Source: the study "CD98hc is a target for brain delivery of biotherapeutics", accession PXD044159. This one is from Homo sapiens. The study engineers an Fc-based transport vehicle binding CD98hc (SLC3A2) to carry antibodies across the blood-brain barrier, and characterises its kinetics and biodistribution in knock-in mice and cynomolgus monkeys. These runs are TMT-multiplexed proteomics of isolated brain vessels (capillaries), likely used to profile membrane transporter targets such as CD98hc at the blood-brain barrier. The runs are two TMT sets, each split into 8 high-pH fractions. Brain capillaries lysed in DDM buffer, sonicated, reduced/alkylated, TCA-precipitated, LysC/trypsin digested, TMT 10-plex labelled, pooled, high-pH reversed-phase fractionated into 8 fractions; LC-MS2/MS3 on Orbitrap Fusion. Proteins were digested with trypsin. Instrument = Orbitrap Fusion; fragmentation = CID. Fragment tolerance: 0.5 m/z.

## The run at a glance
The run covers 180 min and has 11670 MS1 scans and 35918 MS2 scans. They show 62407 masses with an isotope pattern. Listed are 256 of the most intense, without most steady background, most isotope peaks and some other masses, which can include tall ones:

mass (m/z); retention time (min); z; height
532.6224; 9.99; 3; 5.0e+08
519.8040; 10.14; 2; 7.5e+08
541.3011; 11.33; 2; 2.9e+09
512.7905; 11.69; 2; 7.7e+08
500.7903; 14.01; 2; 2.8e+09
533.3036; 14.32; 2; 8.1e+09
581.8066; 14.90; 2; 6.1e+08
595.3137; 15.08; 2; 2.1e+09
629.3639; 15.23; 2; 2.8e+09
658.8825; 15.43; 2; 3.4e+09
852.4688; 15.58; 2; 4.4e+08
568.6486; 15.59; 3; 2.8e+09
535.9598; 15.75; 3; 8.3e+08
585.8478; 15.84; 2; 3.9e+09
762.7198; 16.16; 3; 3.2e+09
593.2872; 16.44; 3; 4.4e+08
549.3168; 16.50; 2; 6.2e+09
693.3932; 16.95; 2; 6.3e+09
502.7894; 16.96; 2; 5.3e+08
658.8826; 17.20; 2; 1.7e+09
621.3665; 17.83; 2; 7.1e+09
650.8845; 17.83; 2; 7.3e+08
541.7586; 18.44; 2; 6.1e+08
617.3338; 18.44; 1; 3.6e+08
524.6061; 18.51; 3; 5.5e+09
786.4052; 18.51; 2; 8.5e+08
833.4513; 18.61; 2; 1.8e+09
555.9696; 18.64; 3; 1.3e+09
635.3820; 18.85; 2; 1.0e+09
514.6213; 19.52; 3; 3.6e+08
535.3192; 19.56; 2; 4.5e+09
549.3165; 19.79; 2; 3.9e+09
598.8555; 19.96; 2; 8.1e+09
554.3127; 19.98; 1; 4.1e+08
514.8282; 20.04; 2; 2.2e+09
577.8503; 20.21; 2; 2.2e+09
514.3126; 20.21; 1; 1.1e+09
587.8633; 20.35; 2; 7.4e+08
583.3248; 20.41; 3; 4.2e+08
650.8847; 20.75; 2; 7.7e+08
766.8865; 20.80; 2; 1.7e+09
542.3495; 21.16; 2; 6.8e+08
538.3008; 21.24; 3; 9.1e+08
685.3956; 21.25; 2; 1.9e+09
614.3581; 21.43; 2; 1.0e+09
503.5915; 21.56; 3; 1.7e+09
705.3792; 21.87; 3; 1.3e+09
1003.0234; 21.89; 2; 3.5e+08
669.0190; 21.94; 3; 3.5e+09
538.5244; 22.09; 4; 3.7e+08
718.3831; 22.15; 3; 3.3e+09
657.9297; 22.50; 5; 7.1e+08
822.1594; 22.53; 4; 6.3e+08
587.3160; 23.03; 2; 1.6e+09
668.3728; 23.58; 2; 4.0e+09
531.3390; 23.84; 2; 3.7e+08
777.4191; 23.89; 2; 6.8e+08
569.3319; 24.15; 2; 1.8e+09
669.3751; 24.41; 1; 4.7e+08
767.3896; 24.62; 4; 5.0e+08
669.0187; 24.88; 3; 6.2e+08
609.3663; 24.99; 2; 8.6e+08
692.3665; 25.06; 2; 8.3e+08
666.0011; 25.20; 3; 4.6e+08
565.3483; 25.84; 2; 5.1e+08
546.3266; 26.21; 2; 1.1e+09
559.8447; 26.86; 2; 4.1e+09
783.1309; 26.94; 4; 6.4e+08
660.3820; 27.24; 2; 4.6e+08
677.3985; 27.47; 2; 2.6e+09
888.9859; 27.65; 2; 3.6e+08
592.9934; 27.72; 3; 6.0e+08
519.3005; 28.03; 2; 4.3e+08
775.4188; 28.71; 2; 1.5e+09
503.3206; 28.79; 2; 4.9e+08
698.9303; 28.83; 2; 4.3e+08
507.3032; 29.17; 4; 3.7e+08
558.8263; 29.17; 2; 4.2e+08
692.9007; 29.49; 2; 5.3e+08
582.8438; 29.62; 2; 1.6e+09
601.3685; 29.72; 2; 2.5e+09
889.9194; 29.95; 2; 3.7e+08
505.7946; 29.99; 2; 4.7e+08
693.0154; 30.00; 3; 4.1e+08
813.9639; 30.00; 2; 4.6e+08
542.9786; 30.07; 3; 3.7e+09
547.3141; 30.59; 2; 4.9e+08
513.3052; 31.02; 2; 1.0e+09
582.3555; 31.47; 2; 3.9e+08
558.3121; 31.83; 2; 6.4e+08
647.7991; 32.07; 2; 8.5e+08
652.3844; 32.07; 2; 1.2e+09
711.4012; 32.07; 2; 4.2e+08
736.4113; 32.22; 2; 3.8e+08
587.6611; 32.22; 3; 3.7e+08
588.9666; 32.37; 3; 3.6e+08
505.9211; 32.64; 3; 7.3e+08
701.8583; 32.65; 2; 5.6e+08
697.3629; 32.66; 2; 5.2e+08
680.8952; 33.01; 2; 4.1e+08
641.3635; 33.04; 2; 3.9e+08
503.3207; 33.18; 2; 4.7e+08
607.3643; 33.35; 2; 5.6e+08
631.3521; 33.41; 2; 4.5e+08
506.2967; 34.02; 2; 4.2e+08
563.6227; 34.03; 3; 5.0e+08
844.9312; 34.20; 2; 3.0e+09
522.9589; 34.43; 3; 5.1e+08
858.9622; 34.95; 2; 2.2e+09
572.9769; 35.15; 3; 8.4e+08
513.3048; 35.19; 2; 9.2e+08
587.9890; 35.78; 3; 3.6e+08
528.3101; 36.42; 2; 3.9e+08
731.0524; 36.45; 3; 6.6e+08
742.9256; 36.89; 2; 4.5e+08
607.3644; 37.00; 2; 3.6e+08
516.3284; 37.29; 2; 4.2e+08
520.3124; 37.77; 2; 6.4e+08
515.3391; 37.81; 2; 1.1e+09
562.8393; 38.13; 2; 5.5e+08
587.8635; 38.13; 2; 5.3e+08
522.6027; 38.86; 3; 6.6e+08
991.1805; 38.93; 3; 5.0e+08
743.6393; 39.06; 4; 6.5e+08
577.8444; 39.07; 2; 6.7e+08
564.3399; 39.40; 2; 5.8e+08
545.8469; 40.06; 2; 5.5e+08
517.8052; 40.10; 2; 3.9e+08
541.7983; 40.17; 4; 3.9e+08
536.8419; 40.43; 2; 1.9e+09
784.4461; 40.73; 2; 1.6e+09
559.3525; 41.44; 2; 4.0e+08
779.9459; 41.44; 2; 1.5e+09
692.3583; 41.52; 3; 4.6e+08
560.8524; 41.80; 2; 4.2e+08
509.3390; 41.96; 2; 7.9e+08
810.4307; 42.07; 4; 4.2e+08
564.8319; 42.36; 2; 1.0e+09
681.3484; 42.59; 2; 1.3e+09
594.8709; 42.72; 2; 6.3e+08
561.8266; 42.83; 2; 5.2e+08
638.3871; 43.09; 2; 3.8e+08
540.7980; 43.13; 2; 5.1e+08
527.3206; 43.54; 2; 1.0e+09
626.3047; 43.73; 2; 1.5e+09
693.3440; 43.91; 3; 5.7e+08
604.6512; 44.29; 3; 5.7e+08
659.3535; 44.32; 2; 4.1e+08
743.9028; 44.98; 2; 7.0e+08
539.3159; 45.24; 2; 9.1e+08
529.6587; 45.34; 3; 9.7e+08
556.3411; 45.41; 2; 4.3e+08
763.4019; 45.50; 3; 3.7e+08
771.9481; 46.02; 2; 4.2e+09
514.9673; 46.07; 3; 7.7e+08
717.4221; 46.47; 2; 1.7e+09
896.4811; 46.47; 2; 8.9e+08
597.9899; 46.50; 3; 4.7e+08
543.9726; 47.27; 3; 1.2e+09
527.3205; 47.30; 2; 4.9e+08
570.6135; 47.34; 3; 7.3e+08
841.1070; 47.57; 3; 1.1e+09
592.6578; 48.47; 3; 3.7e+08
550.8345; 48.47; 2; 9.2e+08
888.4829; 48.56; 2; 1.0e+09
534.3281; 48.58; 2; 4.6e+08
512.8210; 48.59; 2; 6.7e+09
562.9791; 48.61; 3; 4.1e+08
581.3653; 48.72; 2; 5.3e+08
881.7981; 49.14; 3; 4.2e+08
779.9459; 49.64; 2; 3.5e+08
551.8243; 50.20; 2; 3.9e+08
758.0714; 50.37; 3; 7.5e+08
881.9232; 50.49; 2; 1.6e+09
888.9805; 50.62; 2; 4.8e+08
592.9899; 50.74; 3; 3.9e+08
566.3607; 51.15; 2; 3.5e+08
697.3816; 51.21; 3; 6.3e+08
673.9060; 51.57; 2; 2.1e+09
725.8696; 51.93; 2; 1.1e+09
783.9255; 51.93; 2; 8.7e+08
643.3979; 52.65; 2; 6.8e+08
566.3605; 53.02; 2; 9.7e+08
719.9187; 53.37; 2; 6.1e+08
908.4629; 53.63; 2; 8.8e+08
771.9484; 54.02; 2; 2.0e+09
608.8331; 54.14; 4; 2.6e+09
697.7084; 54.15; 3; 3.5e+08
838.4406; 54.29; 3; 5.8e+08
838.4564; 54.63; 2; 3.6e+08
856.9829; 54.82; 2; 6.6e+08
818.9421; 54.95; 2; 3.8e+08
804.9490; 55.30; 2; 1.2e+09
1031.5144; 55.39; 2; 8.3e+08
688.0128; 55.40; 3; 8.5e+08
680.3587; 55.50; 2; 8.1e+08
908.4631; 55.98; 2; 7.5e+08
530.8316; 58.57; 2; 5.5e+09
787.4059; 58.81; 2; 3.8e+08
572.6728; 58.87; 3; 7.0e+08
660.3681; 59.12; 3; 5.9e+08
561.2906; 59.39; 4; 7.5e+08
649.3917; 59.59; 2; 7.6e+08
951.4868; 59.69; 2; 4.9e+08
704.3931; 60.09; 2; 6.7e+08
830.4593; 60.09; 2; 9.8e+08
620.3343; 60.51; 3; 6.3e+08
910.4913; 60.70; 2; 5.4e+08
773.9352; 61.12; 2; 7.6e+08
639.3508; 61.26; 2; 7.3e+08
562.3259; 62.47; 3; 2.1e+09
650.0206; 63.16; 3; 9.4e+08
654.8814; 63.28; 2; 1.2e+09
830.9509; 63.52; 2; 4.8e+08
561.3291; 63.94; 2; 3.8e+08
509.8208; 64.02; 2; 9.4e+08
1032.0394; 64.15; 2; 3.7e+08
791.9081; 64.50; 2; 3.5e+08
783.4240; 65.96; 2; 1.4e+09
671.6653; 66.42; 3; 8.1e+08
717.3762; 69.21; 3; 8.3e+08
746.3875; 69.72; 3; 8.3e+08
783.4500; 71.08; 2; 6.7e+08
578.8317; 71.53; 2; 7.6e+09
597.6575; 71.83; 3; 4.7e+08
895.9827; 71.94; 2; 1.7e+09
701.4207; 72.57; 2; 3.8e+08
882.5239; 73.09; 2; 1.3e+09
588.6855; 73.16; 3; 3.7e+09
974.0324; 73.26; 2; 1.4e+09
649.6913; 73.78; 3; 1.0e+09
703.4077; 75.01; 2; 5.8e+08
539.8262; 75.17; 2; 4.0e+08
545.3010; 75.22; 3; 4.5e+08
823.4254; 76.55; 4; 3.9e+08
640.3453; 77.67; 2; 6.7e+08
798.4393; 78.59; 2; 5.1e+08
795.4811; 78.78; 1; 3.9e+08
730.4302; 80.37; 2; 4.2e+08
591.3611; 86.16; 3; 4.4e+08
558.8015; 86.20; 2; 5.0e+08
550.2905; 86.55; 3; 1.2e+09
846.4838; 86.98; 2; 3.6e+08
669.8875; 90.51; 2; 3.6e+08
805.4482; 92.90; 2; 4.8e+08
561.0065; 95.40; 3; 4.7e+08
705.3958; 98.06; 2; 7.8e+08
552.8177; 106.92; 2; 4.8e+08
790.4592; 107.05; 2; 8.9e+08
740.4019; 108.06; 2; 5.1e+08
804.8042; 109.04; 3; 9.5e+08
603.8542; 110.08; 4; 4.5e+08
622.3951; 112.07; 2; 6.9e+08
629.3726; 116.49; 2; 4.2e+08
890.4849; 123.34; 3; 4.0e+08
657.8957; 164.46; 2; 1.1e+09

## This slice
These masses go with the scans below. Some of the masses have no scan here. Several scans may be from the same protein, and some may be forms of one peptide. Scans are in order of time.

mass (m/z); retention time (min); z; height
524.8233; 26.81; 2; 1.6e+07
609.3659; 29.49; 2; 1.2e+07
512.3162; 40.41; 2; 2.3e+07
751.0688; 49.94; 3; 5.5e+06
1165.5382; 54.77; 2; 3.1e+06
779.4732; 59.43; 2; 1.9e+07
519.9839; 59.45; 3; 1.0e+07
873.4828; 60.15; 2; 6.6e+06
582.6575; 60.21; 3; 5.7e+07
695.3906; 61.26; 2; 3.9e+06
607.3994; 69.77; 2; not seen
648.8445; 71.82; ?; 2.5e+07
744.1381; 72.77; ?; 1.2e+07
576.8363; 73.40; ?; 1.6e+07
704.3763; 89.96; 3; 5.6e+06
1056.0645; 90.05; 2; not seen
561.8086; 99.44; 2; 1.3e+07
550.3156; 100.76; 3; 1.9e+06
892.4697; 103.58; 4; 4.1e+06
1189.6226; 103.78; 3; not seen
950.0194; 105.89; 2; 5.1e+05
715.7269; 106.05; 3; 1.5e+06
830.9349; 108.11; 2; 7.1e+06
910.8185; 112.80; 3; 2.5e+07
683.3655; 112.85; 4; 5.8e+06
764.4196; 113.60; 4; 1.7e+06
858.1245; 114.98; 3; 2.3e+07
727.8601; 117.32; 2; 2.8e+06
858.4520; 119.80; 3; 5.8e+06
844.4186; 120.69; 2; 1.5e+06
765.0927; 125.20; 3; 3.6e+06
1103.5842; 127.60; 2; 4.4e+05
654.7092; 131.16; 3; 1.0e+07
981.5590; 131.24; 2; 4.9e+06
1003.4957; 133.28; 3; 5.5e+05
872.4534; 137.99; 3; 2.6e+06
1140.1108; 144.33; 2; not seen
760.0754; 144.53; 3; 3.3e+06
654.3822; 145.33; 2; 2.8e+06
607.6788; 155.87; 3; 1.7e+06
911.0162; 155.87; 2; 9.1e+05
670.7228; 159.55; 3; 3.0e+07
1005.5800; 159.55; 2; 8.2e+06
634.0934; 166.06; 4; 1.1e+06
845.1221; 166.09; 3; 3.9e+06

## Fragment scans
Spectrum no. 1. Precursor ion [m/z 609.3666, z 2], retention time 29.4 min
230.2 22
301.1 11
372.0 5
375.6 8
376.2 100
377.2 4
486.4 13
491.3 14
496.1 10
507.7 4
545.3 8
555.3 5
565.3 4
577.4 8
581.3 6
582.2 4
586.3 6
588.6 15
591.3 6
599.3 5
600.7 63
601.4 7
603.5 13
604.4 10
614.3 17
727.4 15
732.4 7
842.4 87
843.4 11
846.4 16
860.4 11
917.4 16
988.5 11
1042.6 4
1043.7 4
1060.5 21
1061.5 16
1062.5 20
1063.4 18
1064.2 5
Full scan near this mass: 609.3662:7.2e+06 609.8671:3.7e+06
Likeliest peptide: [TMT6plex]-AANQLDK[TMT6plex] (firm, 99%)
Protein: Protein MTSS 2 (MTSS2, Q765P7)
Peak assignments: 376.2 (y1+); 842.4 (b6+); 600.7 (precursor-H2O++); 614.3 (b4+); 846.4 (y5+); 917.4 (y6+); 727.4 (b5+); 491.3 (y2+); 486.4 (b3+); 301.1 (b1+); 843.4 (b6+ M+1); 604.4 (y3+); 732.4 (y4+); 377.2 (y1+ M+1)

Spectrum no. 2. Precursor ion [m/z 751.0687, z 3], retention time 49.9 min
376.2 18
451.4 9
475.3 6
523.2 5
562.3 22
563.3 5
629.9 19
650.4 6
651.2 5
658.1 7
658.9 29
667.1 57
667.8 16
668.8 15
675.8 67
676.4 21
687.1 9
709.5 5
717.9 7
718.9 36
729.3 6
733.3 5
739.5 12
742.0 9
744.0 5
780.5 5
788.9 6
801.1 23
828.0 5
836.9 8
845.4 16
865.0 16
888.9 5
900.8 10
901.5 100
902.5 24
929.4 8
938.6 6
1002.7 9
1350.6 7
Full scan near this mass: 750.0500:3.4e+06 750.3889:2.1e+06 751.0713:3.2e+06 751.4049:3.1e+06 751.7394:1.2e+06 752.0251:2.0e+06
Likeliest peptide: SC[Carbamidomethyl]FQQNNNK[TMT6plex]PEISVK[TMT6plex] (firm, 99%)
Protein: Utrophin (UTRN, P46939)
Peak assignments: 901.5 (y6+); 675.8 (b9++); 667.1 (b9-H2O++ or b9-NH3++); 902.5 (y6+ M+1); 801.1 (y10++); 562.3 (y3+); 629.9 (y7++); 376.2 (y1+); 865.0 (y11++); 845.4 (b12++); 451.4 (y6++); 687.1 (y8++); 1002.7 (y13++); 836.9 (b12-NH3++ or b12-H2O++); 929.4 (b14-H2O++ or y12++); 1350.6 (b9+); 788.9 (b11++); 475.3 (y2+); 938.6 (b14++); 523.2 (b4+); 744.0 (y9++); 563.3 (y3+ M+1); 888.9 (b13++)

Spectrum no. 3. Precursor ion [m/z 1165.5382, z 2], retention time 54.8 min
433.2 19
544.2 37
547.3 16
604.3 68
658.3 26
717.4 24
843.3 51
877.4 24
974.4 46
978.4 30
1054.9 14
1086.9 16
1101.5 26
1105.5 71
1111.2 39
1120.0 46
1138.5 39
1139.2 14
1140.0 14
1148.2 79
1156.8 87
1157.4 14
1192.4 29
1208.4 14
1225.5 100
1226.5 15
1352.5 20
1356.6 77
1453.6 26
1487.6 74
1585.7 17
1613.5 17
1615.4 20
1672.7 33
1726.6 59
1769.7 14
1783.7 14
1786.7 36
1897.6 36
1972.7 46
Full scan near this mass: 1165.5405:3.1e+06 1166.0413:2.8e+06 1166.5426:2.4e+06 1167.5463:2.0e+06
Likeliest peptide: [TMT6plex]-QGENGQMMSC[Carbamidomethyl]TC[Carbamidomethyl]LGNGK[TMT6plex] (firm, 99%)
Protein: Fibronectin (FN1, P02751)
Peak assignments: 1225.5 (y9+); 1156.8 (precursor-H2O++); 1356.6 (y10+); 1487.6 (y11+); 1105.5 (b8+); 604.3 (y4+); 1726.6 (b13+); 843.3 (b6+); 1972.7 (y16+); 974.4 (b7+); 1138.5 (y8+); 544.2 (b3+); 1786.7 (y14+); 1897.6 (b15+); 1672.7 (y13+); 978.4 (y7+); 1192.4 (b9+); 658.3 (b4+); 1453.6 (b11+); 877.4 (y6+); 717.4 (y5+); 1352.5 (b10+); 433.2 (y2+); 1613.5 (b12+); 1585.7 (a12+); 547.3 (y3+); 1226.5 (y9+ M+1); 1157.4 (precursor-NH3++); 1208.4 (y9-NH3+); 1769.7 (y14-NH3+); 1783.7 (b14+)

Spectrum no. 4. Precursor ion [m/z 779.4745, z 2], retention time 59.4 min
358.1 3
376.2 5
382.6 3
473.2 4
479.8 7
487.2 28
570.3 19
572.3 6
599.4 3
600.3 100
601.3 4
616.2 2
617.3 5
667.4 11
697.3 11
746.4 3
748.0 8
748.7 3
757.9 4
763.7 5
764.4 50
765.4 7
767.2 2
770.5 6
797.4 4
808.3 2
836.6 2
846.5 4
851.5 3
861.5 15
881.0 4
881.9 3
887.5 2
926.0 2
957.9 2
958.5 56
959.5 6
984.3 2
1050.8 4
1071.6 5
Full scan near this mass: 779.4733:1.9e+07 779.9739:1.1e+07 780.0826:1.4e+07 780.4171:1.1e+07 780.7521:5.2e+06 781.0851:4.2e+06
Likeliest peptide: [TMT6plex]-QELPPPPPPK[TMT6plex] (firm, 99%)
Protein: Utrophin (UTRN, P46939)
Peak assignments: 600.3 (b3+); 958.5 (y7+); 764.4 (y5+); 487.2 (b2+); 570.3 (y3+); 861.5 (y6+); 667.4 (y4+); 697.3 (b4+); 479.8 (y7++); 765.4 (y5+ M+1); 959.5 (y7+ M+1); 572.3 (a3+); 770.5 (precursor-H2O++); 1071.6 (y8+); 376.2 (y1+); 601.3 (b3+ M+1); 473.2 (y2+); 358.1 (b1+); 746.4 (y5-H2O+)

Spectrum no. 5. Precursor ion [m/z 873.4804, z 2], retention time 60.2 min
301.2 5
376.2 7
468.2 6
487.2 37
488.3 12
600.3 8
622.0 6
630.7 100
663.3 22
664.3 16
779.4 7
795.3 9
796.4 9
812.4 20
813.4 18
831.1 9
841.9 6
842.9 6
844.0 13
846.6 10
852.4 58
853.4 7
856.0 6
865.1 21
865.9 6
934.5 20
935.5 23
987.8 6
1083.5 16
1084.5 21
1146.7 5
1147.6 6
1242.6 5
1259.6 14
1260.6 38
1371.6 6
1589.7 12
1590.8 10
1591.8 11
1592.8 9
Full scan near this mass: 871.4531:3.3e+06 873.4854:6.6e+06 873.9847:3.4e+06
Likeliest peptide: [TMT6plex]-AADLPDRDTWK[TMT6plex] (firm, 99%)
Protein: Sodium- and chloride-dependent GABA transporter 1 (SLC6A1, P30531)
Peak assignments: 630.7 (y8++); 487.2 (b3+); 663.3 (y3+); 812.4 (b6+); 934.5 (y5+); 1083.5 (b8+); 1259.6 (y8+); 488.3 (b3+ M+1); 795.3 (b6-NH3+); 600.3 (b4+); 376.2 (y1+); 468.2 (y5++); 1146.7 (y7+); 1242.6 (y8-NH3+); 301.2 (b1+)

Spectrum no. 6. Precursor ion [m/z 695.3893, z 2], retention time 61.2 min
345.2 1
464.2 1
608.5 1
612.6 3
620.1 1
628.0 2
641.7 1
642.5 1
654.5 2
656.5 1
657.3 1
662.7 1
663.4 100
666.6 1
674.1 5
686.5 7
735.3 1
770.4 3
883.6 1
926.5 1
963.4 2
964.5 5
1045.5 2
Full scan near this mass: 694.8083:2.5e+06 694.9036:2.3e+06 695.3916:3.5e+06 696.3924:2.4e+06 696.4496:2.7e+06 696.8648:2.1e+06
Likeliest peptide: [TMT6plex]-DQALILM[Oxidation]NAR (good, 90%)
Protein: Utrophin (UTRN, P46939)
Peak assignments: 686.5 (precursor-H2O++); 770.4 (b5+); 345.2 (b1+)

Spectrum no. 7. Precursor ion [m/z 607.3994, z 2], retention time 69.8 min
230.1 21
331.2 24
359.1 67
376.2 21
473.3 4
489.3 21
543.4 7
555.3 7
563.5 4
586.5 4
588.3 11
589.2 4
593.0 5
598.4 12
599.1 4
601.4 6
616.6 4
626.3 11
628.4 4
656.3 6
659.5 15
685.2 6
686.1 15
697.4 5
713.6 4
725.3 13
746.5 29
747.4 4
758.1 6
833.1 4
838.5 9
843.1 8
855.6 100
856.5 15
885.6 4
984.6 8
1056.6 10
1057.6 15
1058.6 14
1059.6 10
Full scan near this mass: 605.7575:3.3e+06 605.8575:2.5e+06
Likeliest peptide: [TMT6plex]-EPVAVLK[TMT6plex] (firm, 99%)
Protein: Beta-hexosaminidase subunit beta (HEXB, P07686)
Peak assignments: 855.6 (y6+); 359.1 (b1+); 331.2 (a1+); 376.2 (y1+); 489.3 (y2+); 856.5 (y6+ M+1); 659.5 (y4+); 725.3 (b5+); 598.4 (precursor-H2O++); 588.3 (y3+); 626.3 (b4+); 838.5 (b6+); 555.3 (b3+); 697.4 (a5+); 589.2 (y3+ M+1)

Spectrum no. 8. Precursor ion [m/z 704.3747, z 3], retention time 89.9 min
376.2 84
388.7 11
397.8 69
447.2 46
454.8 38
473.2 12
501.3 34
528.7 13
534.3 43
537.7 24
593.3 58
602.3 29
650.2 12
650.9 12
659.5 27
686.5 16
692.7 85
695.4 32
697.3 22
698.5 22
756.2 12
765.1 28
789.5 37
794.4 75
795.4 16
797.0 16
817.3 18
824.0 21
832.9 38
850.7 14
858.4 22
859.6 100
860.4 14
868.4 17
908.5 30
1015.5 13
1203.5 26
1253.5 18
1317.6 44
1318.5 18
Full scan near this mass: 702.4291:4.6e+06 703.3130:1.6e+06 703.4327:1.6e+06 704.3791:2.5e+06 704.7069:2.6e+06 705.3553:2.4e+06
Likeliest peptide: [TMT6plex]-ALSPPYDTENPYSAK[TMT6plex] (firm, 99%)
Protein: Netrin-4 (NTN4, Q9HB63)
Peak assignments: 859.6 (b14-H2O++); 376.2 (y1+); 794.4 (y5+); 397.8 (y5++); 593.3 (b9-H2O++); 447.2 (y2+); 1317.6 (b10+); 534.3 (y3+); 454.8 (y6++); 832.9 (b13++); 789.5 (b12++); 501.3 (b3+); 695.4 (b5+); 908.5 (y6+); 602.3 (b9++); 659.5 (b10++); 1203.5 (b9+); 537.7 (b8++); 698.5 (precursor-H2O+++); 858.4 (b6+); 697.3 (y4+); 824.0 (b13-H2O++); 1253.5 (y9+); 1318.5 (b10+ M+1); 868.4 (b14++); 795.4 (y5+ M+1); 797.0 (y12-H2O++); 528.7 (b8-H2O++); 473.2 (a3+); 650.2 (b10-H2O++)

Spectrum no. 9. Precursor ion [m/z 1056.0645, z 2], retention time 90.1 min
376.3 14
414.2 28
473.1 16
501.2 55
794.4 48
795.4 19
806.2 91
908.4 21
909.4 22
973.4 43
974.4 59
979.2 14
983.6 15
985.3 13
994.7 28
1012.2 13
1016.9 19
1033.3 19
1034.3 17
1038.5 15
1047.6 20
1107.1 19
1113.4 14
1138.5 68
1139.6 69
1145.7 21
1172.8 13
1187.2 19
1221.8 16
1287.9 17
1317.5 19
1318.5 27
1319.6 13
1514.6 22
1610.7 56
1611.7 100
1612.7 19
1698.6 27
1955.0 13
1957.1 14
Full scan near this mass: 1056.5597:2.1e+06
Same neutral mass as scan 8, at another charge and at about the same time. The peaks in common include that scan's b3+, b10+, y1+, y5+ and y6+.
Likeliest peptide: [TMT6plex]-ALSPPYDTENPYSAK[TMT6plex] (good, 90%)
Protein: Netrin-4 (NTN4, Q9HB63)
Peak assignments: 806.2 (y12++); 1138.5 (y8+); 1610.7 (y12+); 501.2 (b3+); 794.4 (y5+); 973.4 (b7+); 414.2 (b2+); 908.4 (y6+); 795.4 (y5+ M+1); 1317.5 (b10+); 473.1 (a3+); 376.3 (y1+)

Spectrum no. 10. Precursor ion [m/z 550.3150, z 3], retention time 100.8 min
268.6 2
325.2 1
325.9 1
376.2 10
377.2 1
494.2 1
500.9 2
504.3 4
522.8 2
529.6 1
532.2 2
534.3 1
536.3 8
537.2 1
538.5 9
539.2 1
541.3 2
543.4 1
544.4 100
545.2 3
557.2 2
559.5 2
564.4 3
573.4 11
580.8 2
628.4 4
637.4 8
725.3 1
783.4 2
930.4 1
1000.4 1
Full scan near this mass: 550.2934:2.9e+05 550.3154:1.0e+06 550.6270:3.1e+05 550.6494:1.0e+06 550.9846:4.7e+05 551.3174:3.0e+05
Likeliest peptide: [TMT6plex]-VEPLDFGGTQK[TMT6plex] (good, 90%)
Protein: Beta-hexosaminidase subunit beta (HEXB, P07686)
Peak assignments: 544.4 (precursor-H2O+++); 573.4 (b9++); 376.2 (y1+); 637.4 (b10++); 628.4 (b10-H2O++); 504.3 (y2+); 564.4 (b9-H2O++); 783.4 (b5+); 377.2 (y1+ M+1)

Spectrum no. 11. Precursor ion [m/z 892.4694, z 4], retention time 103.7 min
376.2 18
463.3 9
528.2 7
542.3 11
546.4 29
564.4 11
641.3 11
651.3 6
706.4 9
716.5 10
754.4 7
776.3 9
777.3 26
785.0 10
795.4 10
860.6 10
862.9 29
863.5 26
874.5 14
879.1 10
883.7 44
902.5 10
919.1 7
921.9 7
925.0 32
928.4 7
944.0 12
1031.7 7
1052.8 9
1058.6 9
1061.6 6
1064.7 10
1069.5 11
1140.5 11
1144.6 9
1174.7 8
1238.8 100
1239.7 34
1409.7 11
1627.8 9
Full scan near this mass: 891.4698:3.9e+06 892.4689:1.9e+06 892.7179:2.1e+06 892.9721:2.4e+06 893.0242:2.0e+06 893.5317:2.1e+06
Likeliest peptide: [TMT6plex]-IQVMVQPSEDIVRPENGPEQPQAGSSTSK[TMT6plex] (good, 90%)
Protein: Sodium- and chloride-dependent GABA transporter 1 (SLC6A1, P30531)
Peak assignments: 1238.8 (b20++); 862.9 (b13++); 546.4 (y9++ or y3-H2O+); 777.3 (y6-H2O+); 376.2 (y1+); 542.3 (a3+); 564.4 (y3+); 795.4 (y6+); 785.0 (b12++); 902.5 (b14-H2O++); 1052.8 (b17-H2O++); 463.3 (y2+); 776.3 (y20+++); 1174.7 (b19++); 921.9 (y16++); 928.4 (b6+); 651.3 (y4+); 1061.6 (b17++)

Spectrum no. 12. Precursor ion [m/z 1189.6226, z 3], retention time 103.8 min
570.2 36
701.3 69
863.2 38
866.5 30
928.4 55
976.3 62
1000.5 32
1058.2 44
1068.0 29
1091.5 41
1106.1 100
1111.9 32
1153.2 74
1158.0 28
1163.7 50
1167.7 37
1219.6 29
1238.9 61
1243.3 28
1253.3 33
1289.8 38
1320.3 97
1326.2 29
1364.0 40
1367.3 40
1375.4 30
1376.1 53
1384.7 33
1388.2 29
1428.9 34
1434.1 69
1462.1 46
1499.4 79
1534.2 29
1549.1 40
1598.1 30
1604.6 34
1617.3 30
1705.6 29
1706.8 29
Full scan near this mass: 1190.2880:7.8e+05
Same neutral mass as scan 11, in a different charge state and at about the same time. Shared peaks include scan 11's b6+, b13++ and b20++.
Likeliest peptide: [TMT6plex]-IQVMVQPSEDIVRPENGPEQPQAGSSTSK[TMT6plex] (good, 90%)
Protein: Sodium- and chloride-dependent GABA transporter 1 (SLC6A1, P30531)
Peak assignments: 1106.1 (y19++); 1320.3 (y23++); 1499.4 (y26++); 701.3 (b4+); 1434.1 (y25++); 976.3 (b15++); 1238.9 (b20++); 928.4 (b6+); 1163.7 (y20++); 1091.5 (y9+); 1549.1 (y27++); 863.2 (b13++); 570.2 (b3+); 866.5 (y7+); 1375.4 (y24-H2O++ or y24-NH3++); 1706.8 (b13-H2O+); 1219.6 (y10+)

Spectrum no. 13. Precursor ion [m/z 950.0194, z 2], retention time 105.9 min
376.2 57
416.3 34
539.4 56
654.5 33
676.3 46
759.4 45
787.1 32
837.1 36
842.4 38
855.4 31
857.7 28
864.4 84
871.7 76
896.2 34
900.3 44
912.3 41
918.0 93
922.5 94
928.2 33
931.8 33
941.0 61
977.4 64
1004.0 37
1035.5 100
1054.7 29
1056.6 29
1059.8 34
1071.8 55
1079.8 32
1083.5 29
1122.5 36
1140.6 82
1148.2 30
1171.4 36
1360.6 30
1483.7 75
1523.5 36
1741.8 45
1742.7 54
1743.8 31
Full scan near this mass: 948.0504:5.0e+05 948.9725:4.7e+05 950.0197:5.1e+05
Likeliest peptide: [TMT6plex]-ADLTEYLSTHYK[TMT6plex] (firm, 99%)
Protein: Cytochrome b-c1 complex subunit 1, mitochondrial (UQCRC1, P31930)
Peak assignments: 1035.5 (b7+); 922.5 (b6+); 864.4 (y5+); 1140.6 (y7+); 1483.7 (y10+); 977.4 (y6+); 941.0 (precursor-H2O++); 376.2 (y1+); 539.4 (y2+); 676.3 (y3+); 759.4 (b5+); 1523.5 (b11+); 1122.5 (b8+); 416.3 (b2+); 1360.6 (b10+)

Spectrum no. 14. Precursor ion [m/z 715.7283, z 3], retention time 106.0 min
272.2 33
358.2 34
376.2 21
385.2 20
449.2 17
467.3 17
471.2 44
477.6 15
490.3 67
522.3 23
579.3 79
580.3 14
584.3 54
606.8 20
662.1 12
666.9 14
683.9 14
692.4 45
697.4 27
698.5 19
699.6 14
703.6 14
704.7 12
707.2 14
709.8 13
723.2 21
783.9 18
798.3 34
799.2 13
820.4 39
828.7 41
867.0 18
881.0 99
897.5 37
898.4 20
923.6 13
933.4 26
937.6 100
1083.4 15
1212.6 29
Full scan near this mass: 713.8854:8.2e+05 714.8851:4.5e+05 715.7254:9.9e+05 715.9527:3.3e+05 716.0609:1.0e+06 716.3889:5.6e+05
Likeliest peptide: [TMT6plex]-PYPPNVGEEIQIGHIPR (firm, 99%)
Protein: Fibronectin (FN1, P02751)
Peak assignments: 937.6 (b15++); 881.0 (b14++); 579.3 (y5+); 490.3 (b2+); 692.4 (y6+); 828.7 (y15++); 820.4 (y7+); 897.5 (b6+); 798.3 (b5+); 272.2 (y2+); 1212.6 (b9+); 933.4 (y8+); 522.3 (y4+); 385.2 (y3+); 898.4 (b6+ M+1); 606.8 (b9++); 783.9 (b12++); 467.3 (y8++); 1083.4 (b8+); 580.3 (y5+ M+1); 799.2 (b5+ M+1); 709.8 (precursor-H2O+++)

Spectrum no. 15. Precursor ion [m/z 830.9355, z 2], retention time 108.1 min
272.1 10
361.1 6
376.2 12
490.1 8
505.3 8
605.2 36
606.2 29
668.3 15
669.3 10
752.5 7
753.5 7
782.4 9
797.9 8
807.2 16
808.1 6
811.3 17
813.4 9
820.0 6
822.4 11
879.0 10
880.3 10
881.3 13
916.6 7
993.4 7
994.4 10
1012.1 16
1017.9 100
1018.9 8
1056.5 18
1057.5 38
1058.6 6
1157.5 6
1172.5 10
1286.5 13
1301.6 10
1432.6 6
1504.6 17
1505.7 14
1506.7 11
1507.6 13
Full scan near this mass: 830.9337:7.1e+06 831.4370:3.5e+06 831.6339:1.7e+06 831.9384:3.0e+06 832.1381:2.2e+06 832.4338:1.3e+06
Likeliest peptide: [TMT6plex]-MEDFQIYEK[TMT6plex] (firm, 99%)
Protein: Guanine nucleotide exchange factor DBS (MCF2L, O15068)
Peak assignments: 605.2 (b3+); 1056.5 (y6+); 668.3 (y3+); 376.2 (y1+); 880.3 (b5+); 505.3 (y2+); 490.1 (b2+); 993.4 (b6+); 361.1 (b1+)

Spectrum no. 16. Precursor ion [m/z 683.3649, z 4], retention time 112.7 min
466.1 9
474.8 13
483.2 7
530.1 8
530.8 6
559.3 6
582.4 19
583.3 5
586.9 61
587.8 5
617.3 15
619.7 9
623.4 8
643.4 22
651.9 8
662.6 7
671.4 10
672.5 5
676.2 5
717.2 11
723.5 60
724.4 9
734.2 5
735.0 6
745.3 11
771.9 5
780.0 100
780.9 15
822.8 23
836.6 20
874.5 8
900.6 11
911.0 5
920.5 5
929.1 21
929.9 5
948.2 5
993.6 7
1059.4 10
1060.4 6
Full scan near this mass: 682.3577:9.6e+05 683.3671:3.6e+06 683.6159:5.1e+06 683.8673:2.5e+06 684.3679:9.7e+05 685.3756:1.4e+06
Likeliest peptide: [TMT6plex]-PGVVYEGQLISIQQYGHQEVTR (good, 90%)
Protein: Fibronectin (FN1, P02751)
Peak assignments: 780.0 (y13++); 586.9 (b9++); 723.5 (y12++); 643.4 (b10++); 929.1 (y16++); 836.6 (y14++); 582.4 (b4+); 717.2 (y18+++); 745.3 (b5+); 900.6 (y15++); 1059.4 (b8+); 619.7 (y16+++); 874.5 (b6+); 623.4 (y10++); 483.2 (b3+); 993.6 (y17++); 559.3 (y9++); 1060.4 (b8+ M+1); 583.3 (b4+ M+1)

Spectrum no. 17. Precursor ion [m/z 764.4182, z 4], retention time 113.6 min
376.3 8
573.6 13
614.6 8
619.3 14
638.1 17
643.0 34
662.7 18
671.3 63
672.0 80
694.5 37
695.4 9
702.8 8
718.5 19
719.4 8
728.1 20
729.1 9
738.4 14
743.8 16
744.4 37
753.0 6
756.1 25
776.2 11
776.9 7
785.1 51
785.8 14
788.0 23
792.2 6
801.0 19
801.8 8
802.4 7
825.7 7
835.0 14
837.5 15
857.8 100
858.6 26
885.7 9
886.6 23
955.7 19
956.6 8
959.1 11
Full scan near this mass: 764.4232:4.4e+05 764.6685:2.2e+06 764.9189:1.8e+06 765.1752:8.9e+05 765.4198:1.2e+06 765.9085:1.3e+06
Likeliest peptide: VLQVLHQNNVELVNIGGTDIVDGNHK[TMT6plex] (good, 90%)
Protein: Utrophin (UTRN, P46939)
Peak assignments: 857.8 (b15++); 671.3 (y11++); 785.1 (y13++); 744.4 (b13++); 694.5 (b12++); 643.0 (y10++); 728.1 (y12++); 955.7 (y16++); 801.0 (b14++); 638.1 (b11++); 573.6 (b10++); 376.3 (y1+); 614.6 (y9++)

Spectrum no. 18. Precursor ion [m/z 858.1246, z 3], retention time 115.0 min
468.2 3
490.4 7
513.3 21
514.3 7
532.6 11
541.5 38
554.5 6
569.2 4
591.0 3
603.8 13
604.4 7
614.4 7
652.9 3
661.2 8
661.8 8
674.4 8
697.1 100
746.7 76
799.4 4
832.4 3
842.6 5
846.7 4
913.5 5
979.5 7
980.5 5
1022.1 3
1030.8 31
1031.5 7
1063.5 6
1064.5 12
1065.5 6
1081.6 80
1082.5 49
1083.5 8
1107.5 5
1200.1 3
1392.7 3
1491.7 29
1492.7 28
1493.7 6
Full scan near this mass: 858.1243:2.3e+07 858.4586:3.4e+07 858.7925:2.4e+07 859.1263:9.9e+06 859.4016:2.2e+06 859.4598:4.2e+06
Likeliest peptide: [TMT6plex]-TETITGFQVDAVPANGQTPIQR (good, 90%)
Protein: Fibronectin (FN1, P02751)
Peak assignments: 697.1 (b11++); 1081.6 (y10+); 746.7 (b12++); 1082.5 (y10+ M+1); 541.5 (y10++); 1030.8 (b18++); 1491.7 (b12+); 1492.7 (b12+ M+1); 513.3 (y4+); 603.8 (b9++); 1064.5 (y10-NH3+); 674.4 (b4+); 514.3 (y4+ M+1); 614.4 (y5+); 979.5 (b7+); 1065.5 (y10-NH3+ M+1); 1063.5 (y10-H2O+); 980.5 (b7+ M+1); 1107.5 (b8+); 913.5 (y8+); 799.4 (y7+); 591.0 (y11++); 832.4 (b6+); 1392.7 (b11+)

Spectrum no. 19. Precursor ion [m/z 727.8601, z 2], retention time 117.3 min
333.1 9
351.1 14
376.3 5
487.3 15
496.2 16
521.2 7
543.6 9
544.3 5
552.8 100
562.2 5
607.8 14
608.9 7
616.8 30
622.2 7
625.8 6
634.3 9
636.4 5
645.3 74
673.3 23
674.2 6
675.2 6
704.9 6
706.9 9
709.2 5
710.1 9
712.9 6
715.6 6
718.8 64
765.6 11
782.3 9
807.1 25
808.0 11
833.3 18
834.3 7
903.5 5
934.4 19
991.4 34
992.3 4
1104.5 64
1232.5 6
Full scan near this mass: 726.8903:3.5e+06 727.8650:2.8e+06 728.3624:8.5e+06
Likeliest peptide: [TMT6plex]-LSDQC[Carbamidomethyl]TGLQGF (firm, 99%)
Protein: Tubulin alpha-4A chain (TUBA4A, P68366)
Peak assignments: 645.3 (a4+); 1104.5 (b8+); 718.8 (precursor-H2O++); 991.4 (b7+); 673.3 (b4+); 934.4 (b6+); 833.3 (b5+); 351.1 (y3+); 333.1 (y3-H2O+); 782.3 (y7+); 834.3 (b5+ M+1); 622.2 (y6+); 521.2 (y5+); 674.2 (b4+ M+1); 1232.5 (b9+); 992.3 (b7+ M+1)

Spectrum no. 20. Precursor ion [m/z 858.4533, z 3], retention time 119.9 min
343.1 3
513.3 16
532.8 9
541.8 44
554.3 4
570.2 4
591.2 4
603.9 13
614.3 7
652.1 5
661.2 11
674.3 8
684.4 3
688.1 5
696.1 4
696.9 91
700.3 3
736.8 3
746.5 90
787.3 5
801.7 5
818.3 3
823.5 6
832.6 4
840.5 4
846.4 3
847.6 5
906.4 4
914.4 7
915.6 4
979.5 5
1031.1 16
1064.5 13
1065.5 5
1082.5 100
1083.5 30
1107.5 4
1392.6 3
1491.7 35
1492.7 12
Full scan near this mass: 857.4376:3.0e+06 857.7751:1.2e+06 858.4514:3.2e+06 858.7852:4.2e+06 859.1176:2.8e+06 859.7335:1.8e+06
Compared with scan 18, this peptide measures about 0.99 Da heavier. Recurring here: that scan's b11++, b12+, b12++, b18++, y4+, y5+, y10++ and y11++.
Likeliest peptide: [TMT6plex]-TETITGFQVDAVPAN[Deamidated]GQTPIQR (fair, 65%); or [TMT6plex]-TETITGFQVDAVPANGQ[Deamidated]TPIQR (speculative, 25%)
Too few site-determining ions to place the modification firmly.
Protein: Fibronectin (FN1, P02751)
Peak assignments under the best match: 1082.5 (y10+); 696.9 (b11++); 746.5 (b12++); 541.8 (y10++); 1491.7 (b12+); 1083.5 (y10+ M+1); 1031.1 (b18++); 513.3 (y4+); 1064.5 (y10-H2O+); 603.9 (b9++); 1492.7 (b12+ M+1); 661.2 (b10++); 532.8 (y10-H2O++); 674.3 (b4+); 614.3 (y5+); 914.4 (y8+); 979.5 (b7+); 554.3 (b8++); 1107.5 (b8+); 832.6 (b6+); 915.6 (y8+ M+1); 591.2 (y11++); 1392.6 (b11+); 684.4 (y13++)

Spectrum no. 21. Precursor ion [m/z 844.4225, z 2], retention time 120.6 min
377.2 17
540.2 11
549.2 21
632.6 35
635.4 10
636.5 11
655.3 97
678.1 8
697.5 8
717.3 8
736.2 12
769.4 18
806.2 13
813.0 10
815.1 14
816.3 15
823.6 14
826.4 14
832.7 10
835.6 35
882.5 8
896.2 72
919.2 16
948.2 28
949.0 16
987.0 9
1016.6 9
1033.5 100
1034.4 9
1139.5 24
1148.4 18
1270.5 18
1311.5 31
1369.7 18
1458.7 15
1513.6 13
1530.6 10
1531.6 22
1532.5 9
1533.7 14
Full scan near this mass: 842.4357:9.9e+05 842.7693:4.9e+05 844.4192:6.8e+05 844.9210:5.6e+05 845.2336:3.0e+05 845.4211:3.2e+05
Likeliest peptide: [TMT6plex]-FYDNIQEMVGSR (firm, 99%)
Protein: Sodium- and chloride-dependent GABA transporter 1 (SLC6A1, P30531)
Peak assignments: 1033.5 (y9+); 655.3 (b3+); 835.6 (precursor-H2O++); 1311.5 (y11+); 1139.5 (b7+); 549.2 (y5+); 1369.7 (b9+); 769.4 (b4+); 1148.4 (y10+); 1270.5 (b8+); 377.2 (b1+); 806.2 (y7+); 1513.6 (b11+); 540.2 (b2+); 1034.4 (y9+ M+1); 678.1 (y6+); 882.5 (b5+)

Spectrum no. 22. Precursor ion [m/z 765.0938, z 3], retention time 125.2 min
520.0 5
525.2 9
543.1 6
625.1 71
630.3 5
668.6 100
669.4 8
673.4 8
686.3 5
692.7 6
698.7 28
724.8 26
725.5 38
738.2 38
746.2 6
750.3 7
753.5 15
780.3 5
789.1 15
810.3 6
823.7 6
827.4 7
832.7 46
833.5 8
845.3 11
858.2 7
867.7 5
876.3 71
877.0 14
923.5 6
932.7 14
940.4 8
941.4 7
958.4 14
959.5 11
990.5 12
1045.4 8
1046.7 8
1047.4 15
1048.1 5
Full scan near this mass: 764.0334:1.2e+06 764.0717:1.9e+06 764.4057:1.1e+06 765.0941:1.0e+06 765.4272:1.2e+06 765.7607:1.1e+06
Likeliest peptide: TVNDLSSQLSPLDLHPSLK[TMT6plex] (firm, 99%)
Protein: Utrophin (UTRN, P46939)
Peak assignments: 668.6 (y10++); 876.3 (y14++); 625.1 (y9++); 832.7 (y13++); 698.7 (y17+++); 724.8 (y11++); 1047.4 (y17++); 789.1 (y12++); 958.4 (b9+); 932.7 (y15++); 990.5 (y16++); 845.3 (b8+); 525.2 (b5-H2O+); 1045.4 (b10+); 673.4 (y4+); 940.4 (b9-H2O+); 827.4 (b8-H2O+); 543.1 (b5+); 923.5 (y6+); 810.3 (y5+); 630.3 (b6+)

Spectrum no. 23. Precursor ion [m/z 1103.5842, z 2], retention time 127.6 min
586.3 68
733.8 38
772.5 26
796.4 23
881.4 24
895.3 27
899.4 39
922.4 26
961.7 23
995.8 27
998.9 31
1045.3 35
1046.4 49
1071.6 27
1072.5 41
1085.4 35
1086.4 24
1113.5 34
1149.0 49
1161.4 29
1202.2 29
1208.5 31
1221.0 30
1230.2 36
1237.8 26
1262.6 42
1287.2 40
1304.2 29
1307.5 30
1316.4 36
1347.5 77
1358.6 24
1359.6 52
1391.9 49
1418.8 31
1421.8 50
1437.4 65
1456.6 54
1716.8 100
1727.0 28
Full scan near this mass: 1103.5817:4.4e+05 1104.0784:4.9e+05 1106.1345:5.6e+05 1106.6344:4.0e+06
Likeliest peptide: [TMT6plex]-IQDEQTTYVFFDNK[TMT6plex] (good, 90%)
Protein: Junctional adhesion molecule C (JAM3, Q9BX67)
Peak assignments: 1716.8 (b12+); 586.3 (b3+); 1262.6 (y8+); 899.4 (y5+); 1208.5 (b8+); 1307.5 (b9+); 1161.4 (y7+); 881.4 (y5-H2O+)

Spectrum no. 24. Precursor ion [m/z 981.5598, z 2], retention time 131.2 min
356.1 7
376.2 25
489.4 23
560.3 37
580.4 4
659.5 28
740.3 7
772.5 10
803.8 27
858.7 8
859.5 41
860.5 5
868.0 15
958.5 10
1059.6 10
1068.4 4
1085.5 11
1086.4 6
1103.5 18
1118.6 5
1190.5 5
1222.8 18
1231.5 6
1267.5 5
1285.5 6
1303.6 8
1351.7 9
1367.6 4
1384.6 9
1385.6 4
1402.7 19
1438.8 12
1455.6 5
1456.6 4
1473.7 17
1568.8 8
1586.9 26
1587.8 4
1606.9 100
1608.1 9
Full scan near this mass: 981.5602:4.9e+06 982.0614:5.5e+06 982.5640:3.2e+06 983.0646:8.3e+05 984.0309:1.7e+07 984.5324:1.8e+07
Likeliest peptide: NLQPASEYTVSLVAIK[TMT6plex] (firm, 99%)
Protein: Fibronectin (FN1, P02751)
Peak assignments: 1606.9 (y13+); 859.5 (y6+); 560.3 (y3+); 659.5 (y4+); 803.8 (y13++); 1586.9 (b15+); 376.2 (y1+); 489.4 (y2+); 1402.7 (b13+); 1222.8 (y9+); 1103.5 (b10+); 1473.7 (b14+); 868.0 (y14++); 1438.8 (y11+); 1085.5 (b10-H2O+); 772.5 (y5+); 1059.6 (y8+); 958.5 (y7+); 1384.6 (b13-H2O+); 1351.7 (y10+); 1608.1 (y13+ M+1); 1303.6 (b12+); 1568.8 (b15-H2O+); 356.1 (b3+); 740.3 (b7+); 1285.5 (b12-H2O+); 1190.5 (b11+); 1455.6 (b14-H2O+); 860.5 (y6+ M+1); 1587.8 (b15+ M+1)

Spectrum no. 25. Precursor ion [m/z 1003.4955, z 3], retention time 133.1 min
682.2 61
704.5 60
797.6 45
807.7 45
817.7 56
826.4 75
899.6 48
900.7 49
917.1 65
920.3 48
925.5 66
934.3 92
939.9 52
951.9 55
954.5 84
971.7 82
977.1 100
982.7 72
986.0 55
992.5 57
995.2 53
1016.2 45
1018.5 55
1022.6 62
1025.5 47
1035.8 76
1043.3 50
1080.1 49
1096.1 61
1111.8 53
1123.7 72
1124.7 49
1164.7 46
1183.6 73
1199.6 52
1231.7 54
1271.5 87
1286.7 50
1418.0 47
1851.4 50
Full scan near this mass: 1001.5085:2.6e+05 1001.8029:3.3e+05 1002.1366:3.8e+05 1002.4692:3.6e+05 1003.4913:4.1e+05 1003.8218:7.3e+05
Likeliest peptide: [TMT6plex]-ENSLILAGGDC[Carbamidomethyl]QLHTMDLETGTFTR (good, 90%)
Protein: THO complex subunit 6 (THOC6, Q86W42)
Peak assignments: 1271.5 (y11+); 682.2 (y6+); 1199.6 (b10+); 1043.3 (b17++); 899.6 (b6+); 920.3 (b15++); 1418.0 (b24++)

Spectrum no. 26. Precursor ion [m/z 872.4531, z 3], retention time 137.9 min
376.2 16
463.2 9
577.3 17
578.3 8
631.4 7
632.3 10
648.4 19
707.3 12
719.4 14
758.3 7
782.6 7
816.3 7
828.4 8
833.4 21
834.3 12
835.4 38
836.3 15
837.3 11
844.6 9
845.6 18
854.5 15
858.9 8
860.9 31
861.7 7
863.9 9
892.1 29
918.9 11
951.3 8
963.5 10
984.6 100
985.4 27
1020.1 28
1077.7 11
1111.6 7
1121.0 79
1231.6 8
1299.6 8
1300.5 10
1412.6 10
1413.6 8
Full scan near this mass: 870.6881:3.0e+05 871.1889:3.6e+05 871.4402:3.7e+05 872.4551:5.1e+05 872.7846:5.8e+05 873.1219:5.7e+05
Likeliest peptide: [TMT6plex]-YYMASPDLEIQEINAANSK[TMT6plex] (firm, 99%)
Protein: [Pyruvate dehydrogenase (acetyl-transferring)] kinase isozyme 2, mitochondrial (PDK2, Q15119)
Peak assignments: 984.6 (b15++); 1121.0 (b18++); 835.4 (b12++); 892.1 (b13++); 1020.1 (b16++); 833.4 (y6+); 648.4 (y4+); 577.3 (y3+); 376.2 (y1+); 719.4 (y5+); 707.3 (b10++); 834.3 (y6+ M+1); 1412.6 (b10+); 463.2 (y2+); 1299.6 (b9+); 828.4 (y13-H2O++); 1413.6 (b10+ M+1); 578.3 (y3+ M+1); 758.3 (b4+); 816.3 (y6-NH3+); 631.4 (y4-NH3+); 1111.6 (b18-H2O++)

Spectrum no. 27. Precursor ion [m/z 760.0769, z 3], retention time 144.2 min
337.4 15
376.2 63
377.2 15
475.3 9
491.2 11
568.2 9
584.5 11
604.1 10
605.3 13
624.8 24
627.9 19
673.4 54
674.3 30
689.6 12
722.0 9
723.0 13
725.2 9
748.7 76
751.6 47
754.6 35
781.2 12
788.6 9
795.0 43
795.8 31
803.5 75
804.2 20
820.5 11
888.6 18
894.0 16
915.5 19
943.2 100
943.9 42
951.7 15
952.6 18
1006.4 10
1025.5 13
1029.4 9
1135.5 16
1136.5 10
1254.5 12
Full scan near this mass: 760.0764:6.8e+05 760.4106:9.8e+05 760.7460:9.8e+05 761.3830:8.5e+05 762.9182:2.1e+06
Likeliest peptide: [TMT6plex]-GFSEGLWEIENNPTVK[TMT6plex] (good, 90%)
Protein: Hepatoma-derived growth factor (HDGF, P51858)
Peak assignments: 943.2 (b15-H2O++); 803.5 (b12++); 376.2 (y1+); 673.4 (y4+); 674.3 (y4+ M+1); 624.8 (b9++); 627.9 (y9-H2O++); 1135.5 (b8+); 337.4 (y4++); 377.2 (y1+ M+1); 689.6 (b10++); 820.5 (b6+); 1006.4 (b7+); 1136.5 (b8+ M+1); 568.2 (b8++); 475.3 (y2+)

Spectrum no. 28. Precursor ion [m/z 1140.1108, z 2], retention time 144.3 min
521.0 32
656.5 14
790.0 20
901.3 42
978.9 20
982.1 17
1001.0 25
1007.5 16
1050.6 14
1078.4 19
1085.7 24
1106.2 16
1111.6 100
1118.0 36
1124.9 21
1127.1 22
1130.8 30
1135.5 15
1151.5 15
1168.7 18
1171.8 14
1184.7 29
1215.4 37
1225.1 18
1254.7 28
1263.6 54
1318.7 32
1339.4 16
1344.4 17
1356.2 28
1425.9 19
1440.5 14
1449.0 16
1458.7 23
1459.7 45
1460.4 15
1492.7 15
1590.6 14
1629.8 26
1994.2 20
Likeliest peptide: no confident match

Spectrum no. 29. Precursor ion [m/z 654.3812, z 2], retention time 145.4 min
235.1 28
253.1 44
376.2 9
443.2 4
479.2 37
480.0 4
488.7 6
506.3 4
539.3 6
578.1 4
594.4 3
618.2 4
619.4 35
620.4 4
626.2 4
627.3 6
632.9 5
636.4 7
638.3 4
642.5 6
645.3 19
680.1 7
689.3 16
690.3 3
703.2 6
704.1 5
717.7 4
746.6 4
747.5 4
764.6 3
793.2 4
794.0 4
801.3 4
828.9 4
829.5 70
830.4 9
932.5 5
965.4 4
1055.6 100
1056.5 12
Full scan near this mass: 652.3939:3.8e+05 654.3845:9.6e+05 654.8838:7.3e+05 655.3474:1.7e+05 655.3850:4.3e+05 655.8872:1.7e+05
Likeliest peptide: [TMT6plex]-IYIPLPEPH (firm, 98%)
Protein: Vacuolar protein sorting-associated protein 4B (VPS4B, O75351)
Peak assignments: 1055.6 (b7+); 829.5 (b5+); 253.1 (y2+); 479.2 (y4+); 619.4 (b3+); 235.1 (y2-H2O+); 645.3 (precursor-H2O++); 689.3 (y6+); 1056.5 (b7+ M+1); 830.4 (b5+ M+1); 965.4 (y8+); 506.3 (b2+); 480.0 (y4+ M+1); 620.4 (b3+ M+1); 690.3 (y6+ M+1)

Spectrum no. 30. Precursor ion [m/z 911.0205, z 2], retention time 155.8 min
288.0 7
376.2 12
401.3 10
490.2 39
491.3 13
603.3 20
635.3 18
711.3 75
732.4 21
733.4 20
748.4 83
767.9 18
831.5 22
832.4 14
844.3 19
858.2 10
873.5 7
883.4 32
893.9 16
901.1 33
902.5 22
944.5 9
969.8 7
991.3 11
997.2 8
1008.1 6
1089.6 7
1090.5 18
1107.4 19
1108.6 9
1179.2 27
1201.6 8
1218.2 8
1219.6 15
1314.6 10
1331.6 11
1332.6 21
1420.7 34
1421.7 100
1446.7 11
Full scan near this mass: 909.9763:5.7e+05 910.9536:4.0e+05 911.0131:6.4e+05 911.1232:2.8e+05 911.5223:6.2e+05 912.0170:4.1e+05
Likeliest peptide: SSLLPTDYLVEINK[TMT6plex] (good, 90%)
Protein: Utrophin (UTRN, P46939)
Peak assignments: 711.3 (y10++); 490.2 (y2+); 1420.7 (y10+); 831.5 (y5+); 732.4 (y4+); 603.3 (y3+); 1107.4 (y7+); 767.9 (y11++); 1090.5 (y7-NH3+); 832.4 (y5+ M+1); 491.3 (y2+ M+1); 376.2 (y1+); 1331.6 (b12+); 401.3 (b4+); 944.5 (y6+); 1201.6 (b11-NH3+); 288.0 (b3+)

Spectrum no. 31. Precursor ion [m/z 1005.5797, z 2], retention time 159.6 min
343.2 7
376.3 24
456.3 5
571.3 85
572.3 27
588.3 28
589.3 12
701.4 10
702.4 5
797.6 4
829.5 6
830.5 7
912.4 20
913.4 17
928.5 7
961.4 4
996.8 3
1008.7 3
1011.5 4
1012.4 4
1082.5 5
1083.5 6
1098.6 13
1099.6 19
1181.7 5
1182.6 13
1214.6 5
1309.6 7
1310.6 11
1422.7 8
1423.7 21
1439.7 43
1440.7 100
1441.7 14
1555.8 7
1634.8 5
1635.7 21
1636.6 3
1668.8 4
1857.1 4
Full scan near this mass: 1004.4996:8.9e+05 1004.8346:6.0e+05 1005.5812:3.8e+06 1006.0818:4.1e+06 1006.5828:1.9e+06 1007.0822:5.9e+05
Likeliest peptide: [TMT6plex]-LLDPEDVAVQLPDK[TMT6plex] (firm, 99%)
Protein: Utrophin (UTRN, P46939)
Peak assignments: 571.3 (b3+); 1439.7 (y11+); 588.3 (y3+); 572.3 (b3+ M+1); 376.3 (y1+); 912.4 (b6+); 1098.6 (y8+); 589.3 (y3+ M+1); 701.4 (y4+); 1422.7 (b11+); 343.2 (b1+); 928.5 (y6+); 1309.6 (b10+); 829.5 (y5+); 1634.8 (b13+); 1082.5 (b8+); 1181.7 (b9+); 456.3 (b2+); 702.4 (y4+ M+1); 1011.5 (b7+); 996.8 (precursor-H2O++)

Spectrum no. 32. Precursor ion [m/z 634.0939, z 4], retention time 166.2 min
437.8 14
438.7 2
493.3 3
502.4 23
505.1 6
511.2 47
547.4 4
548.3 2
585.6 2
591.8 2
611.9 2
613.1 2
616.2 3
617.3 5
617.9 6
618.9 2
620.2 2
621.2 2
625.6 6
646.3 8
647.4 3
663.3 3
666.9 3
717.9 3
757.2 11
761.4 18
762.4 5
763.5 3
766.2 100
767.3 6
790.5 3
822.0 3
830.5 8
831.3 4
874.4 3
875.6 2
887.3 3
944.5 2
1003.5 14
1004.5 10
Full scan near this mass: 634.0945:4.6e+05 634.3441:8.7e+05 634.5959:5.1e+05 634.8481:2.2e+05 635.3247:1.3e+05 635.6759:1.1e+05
Likeliest peptide: [TMT6plex]-AVFVDLEPTVIDEIRN[Deamidated]GPYR (good, 90%)
Protein: Tubulin alpha-4A chain (TUBA4A, P68366)
Peak assignments: 766.2 (y13++); 511.2 (y13+++); 502.4 (b7++); 761.4 (b5+); 437.8 (b6++); 1003.5 (b7+); 757.2 (y13-NH3++ or y13-H2O++); 1004.5 (b7+ M+1); 830.5 (y14++); 646.3 (b4+); 762.4 (b5+ M+1); 617.3 (y10++); 547.4 (b3+); 666.9 (y11++); 874.4 (b6+); 647.4 (b4+ M+1); 944.5 (y16++); 548.3 (b3+ M+1); 875.6 (b6+ M+1)

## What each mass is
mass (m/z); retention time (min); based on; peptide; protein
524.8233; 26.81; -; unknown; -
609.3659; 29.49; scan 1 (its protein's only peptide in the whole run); [TMT6plex]-AANQLDK[TMT6plex]; MTSS2 (rests on one peptide)
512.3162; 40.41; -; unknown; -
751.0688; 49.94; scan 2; SC[Carbamidomethyl]FQQNNNK[TMT6plex]PEISVK[TMT6plex]; UTRN
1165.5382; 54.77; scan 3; [TMT6plex]-QGENGQMMSC[Carbamidomethyl]TC[Carbamidomethyl]LGNGK[TMT6plex]; FN1
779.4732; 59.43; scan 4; [TMT6plex]-QELPPPPPPK[TMT6plex]; UTRN
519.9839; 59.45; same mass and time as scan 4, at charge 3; [TMT6plex]-QELPPPPPPK[TMT6plex]; UTRN
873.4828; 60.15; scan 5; [TMT6plex]-AADLPDRDTWK[TMT6plex]; SLC6A1
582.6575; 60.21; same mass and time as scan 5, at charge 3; [TMT6plex]-AADLPDRDTWK[TMT6plex]; SLC6A1
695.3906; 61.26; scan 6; [TMT6plex]-DQALILM[Oxidation]NAR; UTRN
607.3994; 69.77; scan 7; [TMT6plex]-EPVAVLK[TMT6plex]; HEXB
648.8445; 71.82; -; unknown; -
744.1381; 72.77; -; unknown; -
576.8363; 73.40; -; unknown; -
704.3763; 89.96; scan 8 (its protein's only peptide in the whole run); [TMT6plex]-ALSPPYDTENPYSAK[TMT6plex]; NTN4 (rests on one peptide)
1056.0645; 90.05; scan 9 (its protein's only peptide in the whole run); [TMT6plex]-ALSPPYDTENPYSAK[TMT6plex]; NTN4 (rests on one peptide)
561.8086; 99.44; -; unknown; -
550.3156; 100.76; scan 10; [TMT6plex]-VEPLDFGGTQK[TMT6plex]; HEXB
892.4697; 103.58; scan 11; [TMT6plex]-IQVMVQPSEDIVRPENGPEQPQAGSSTSK[TMT6plex]; SLC6A1
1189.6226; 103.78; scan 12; [TMT6plex]-IQVMVQPSEDIVRPENGPEQPQAGSSTSK[TMT6plex]; SLC6A1
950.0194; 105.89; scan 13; [TMT6plex]-ADLTEYLSTHYK[TMT6plex]; UQCRC1
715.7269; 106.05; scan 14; [TMT6plex]-PYPPNVGEEIQIGHIPR; FN1
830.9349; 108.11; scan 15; [TMT6plex]-MEDFQIYEK[TMT6plex]; MCF2L
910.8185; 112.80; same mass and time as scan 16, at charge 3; [TMT6plex]-PGVVYEGQLISIQQYGHQEVTR; FN1
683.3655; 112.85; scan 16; [TMT6plex]-PGVVYEGQLISIQQYGHQEVTR; FN1
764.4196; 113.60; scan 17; VLQVLHQNNVELVNIGGTDIVDGNHK[TMT6plex]; UTRN
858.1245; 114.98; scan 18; [TMT6plex]-TETITGFQVDAVPANGQTPIQR; FN1
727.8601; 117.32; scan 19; [TMT6plex]-LSDQC[Carbamidomethyl]TGLQGF; TUBA4A
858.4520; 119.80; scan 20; [TMT6plex]-TETITGFQVDAVPAN[Deamidated]GQTPIQR (site uncertain); FN1
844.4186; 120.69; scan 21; [TMT6plex]-FYDNIQEMVGSR; SLC6A1
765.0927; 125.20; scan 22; TVNDLSSQLSPLDLHPSLK[TMT6plex]; UTRN
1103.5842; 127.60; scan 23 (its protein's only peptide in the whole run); [TMT6plex]-IQDEQTTYVFFDNK[TMT6plex]; JAM3 (rests on one peptide)
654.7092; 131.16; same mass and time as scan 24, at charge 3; NLQPASEYTVSLVAIK[TMT6plex]; FN1
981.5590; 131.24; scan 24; NLQPASEYTVSLVAIK[TMT6plex]; FN1
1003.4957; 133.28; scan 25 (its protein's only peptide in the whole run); [TMT6plex]-ENSLILAGGDC[Carbamidomethyl]QLHTMDLETGTFTR; THOC6 (rests on one peptide)
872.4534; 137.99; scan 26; [TMT6plex]-YYMASPDLEIQEINAANSK[TMT6plex]; PDK2
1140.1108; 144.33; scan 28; unknown; -
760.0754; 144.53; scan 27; [TMT6plex]-GFSEGLWEIENNPTVK[TMT6plex]; HDGF
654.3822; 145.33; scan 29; [TMT6plex]-IYIPLPEPH; VPS4B
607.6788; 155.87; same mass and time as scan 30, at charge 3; SSLLPTDYLVEINK[TMT6plex]; UTRN
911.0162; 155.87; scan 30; SSLLPTDYLVEINK[TMT6plex]; UTRN
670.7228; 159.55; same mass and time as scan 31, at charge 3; [TMT6plex]-LLDPEDVAVQLPDK[TMT6plex]; UTRN
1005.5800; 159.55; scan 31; [TMT6plex]-LLDPEDVAVQLPDK[TMT6plex]; UTRN
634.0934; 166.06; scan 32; [TMT6plex]-AVFVDLEPTVIDEIRN[Deamidated]GPYR; TUBA4A
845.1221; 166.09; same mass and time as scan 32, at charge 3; [TMT6plex]-AVFVDLEPTVIDEIRN[Deamidated]GPYR; TUBA4A

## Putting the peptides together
- Scans 2, 4, 6, 17, 22, 30 and 31: 7 peptides of Utrophin (UTRN, P46939). These scans cover residues 96-121, 227-240, 669-678, 1709-1718, 1865-1878, 2751-2769 and 3022-3036 of its 3433 residues.
- Scans 3, 14, 16, 18, 20 and 24: 5 peptides of Fibronectin (FN1, P02751). These scans cover residues 673-694, 1055-1070, 1929-1950, 2166-2182 and 2358-2374 of its 2477 residues.
- Scans 5, 11, 12 and 21: 3 peptides of Sodium- and chloride-dependent GABA transporter 1 (SLC6A1, P30531). These scans cover residues 38-48, 480-491 and 567-595 of its 599 residues.
- Scans 7 and 10: 2 peptides of Beta-hexosaminidase subunit beta (HEXB, P07686). These scans cover residues 155-161 and 466-476 of its 556 residues.
- Scans 19 and 32: 2 peptides of Tubulin alpha-4A chain (TUBA4A, P68366). These scans cover residues 65-84 and 125-135 of its 448 residues.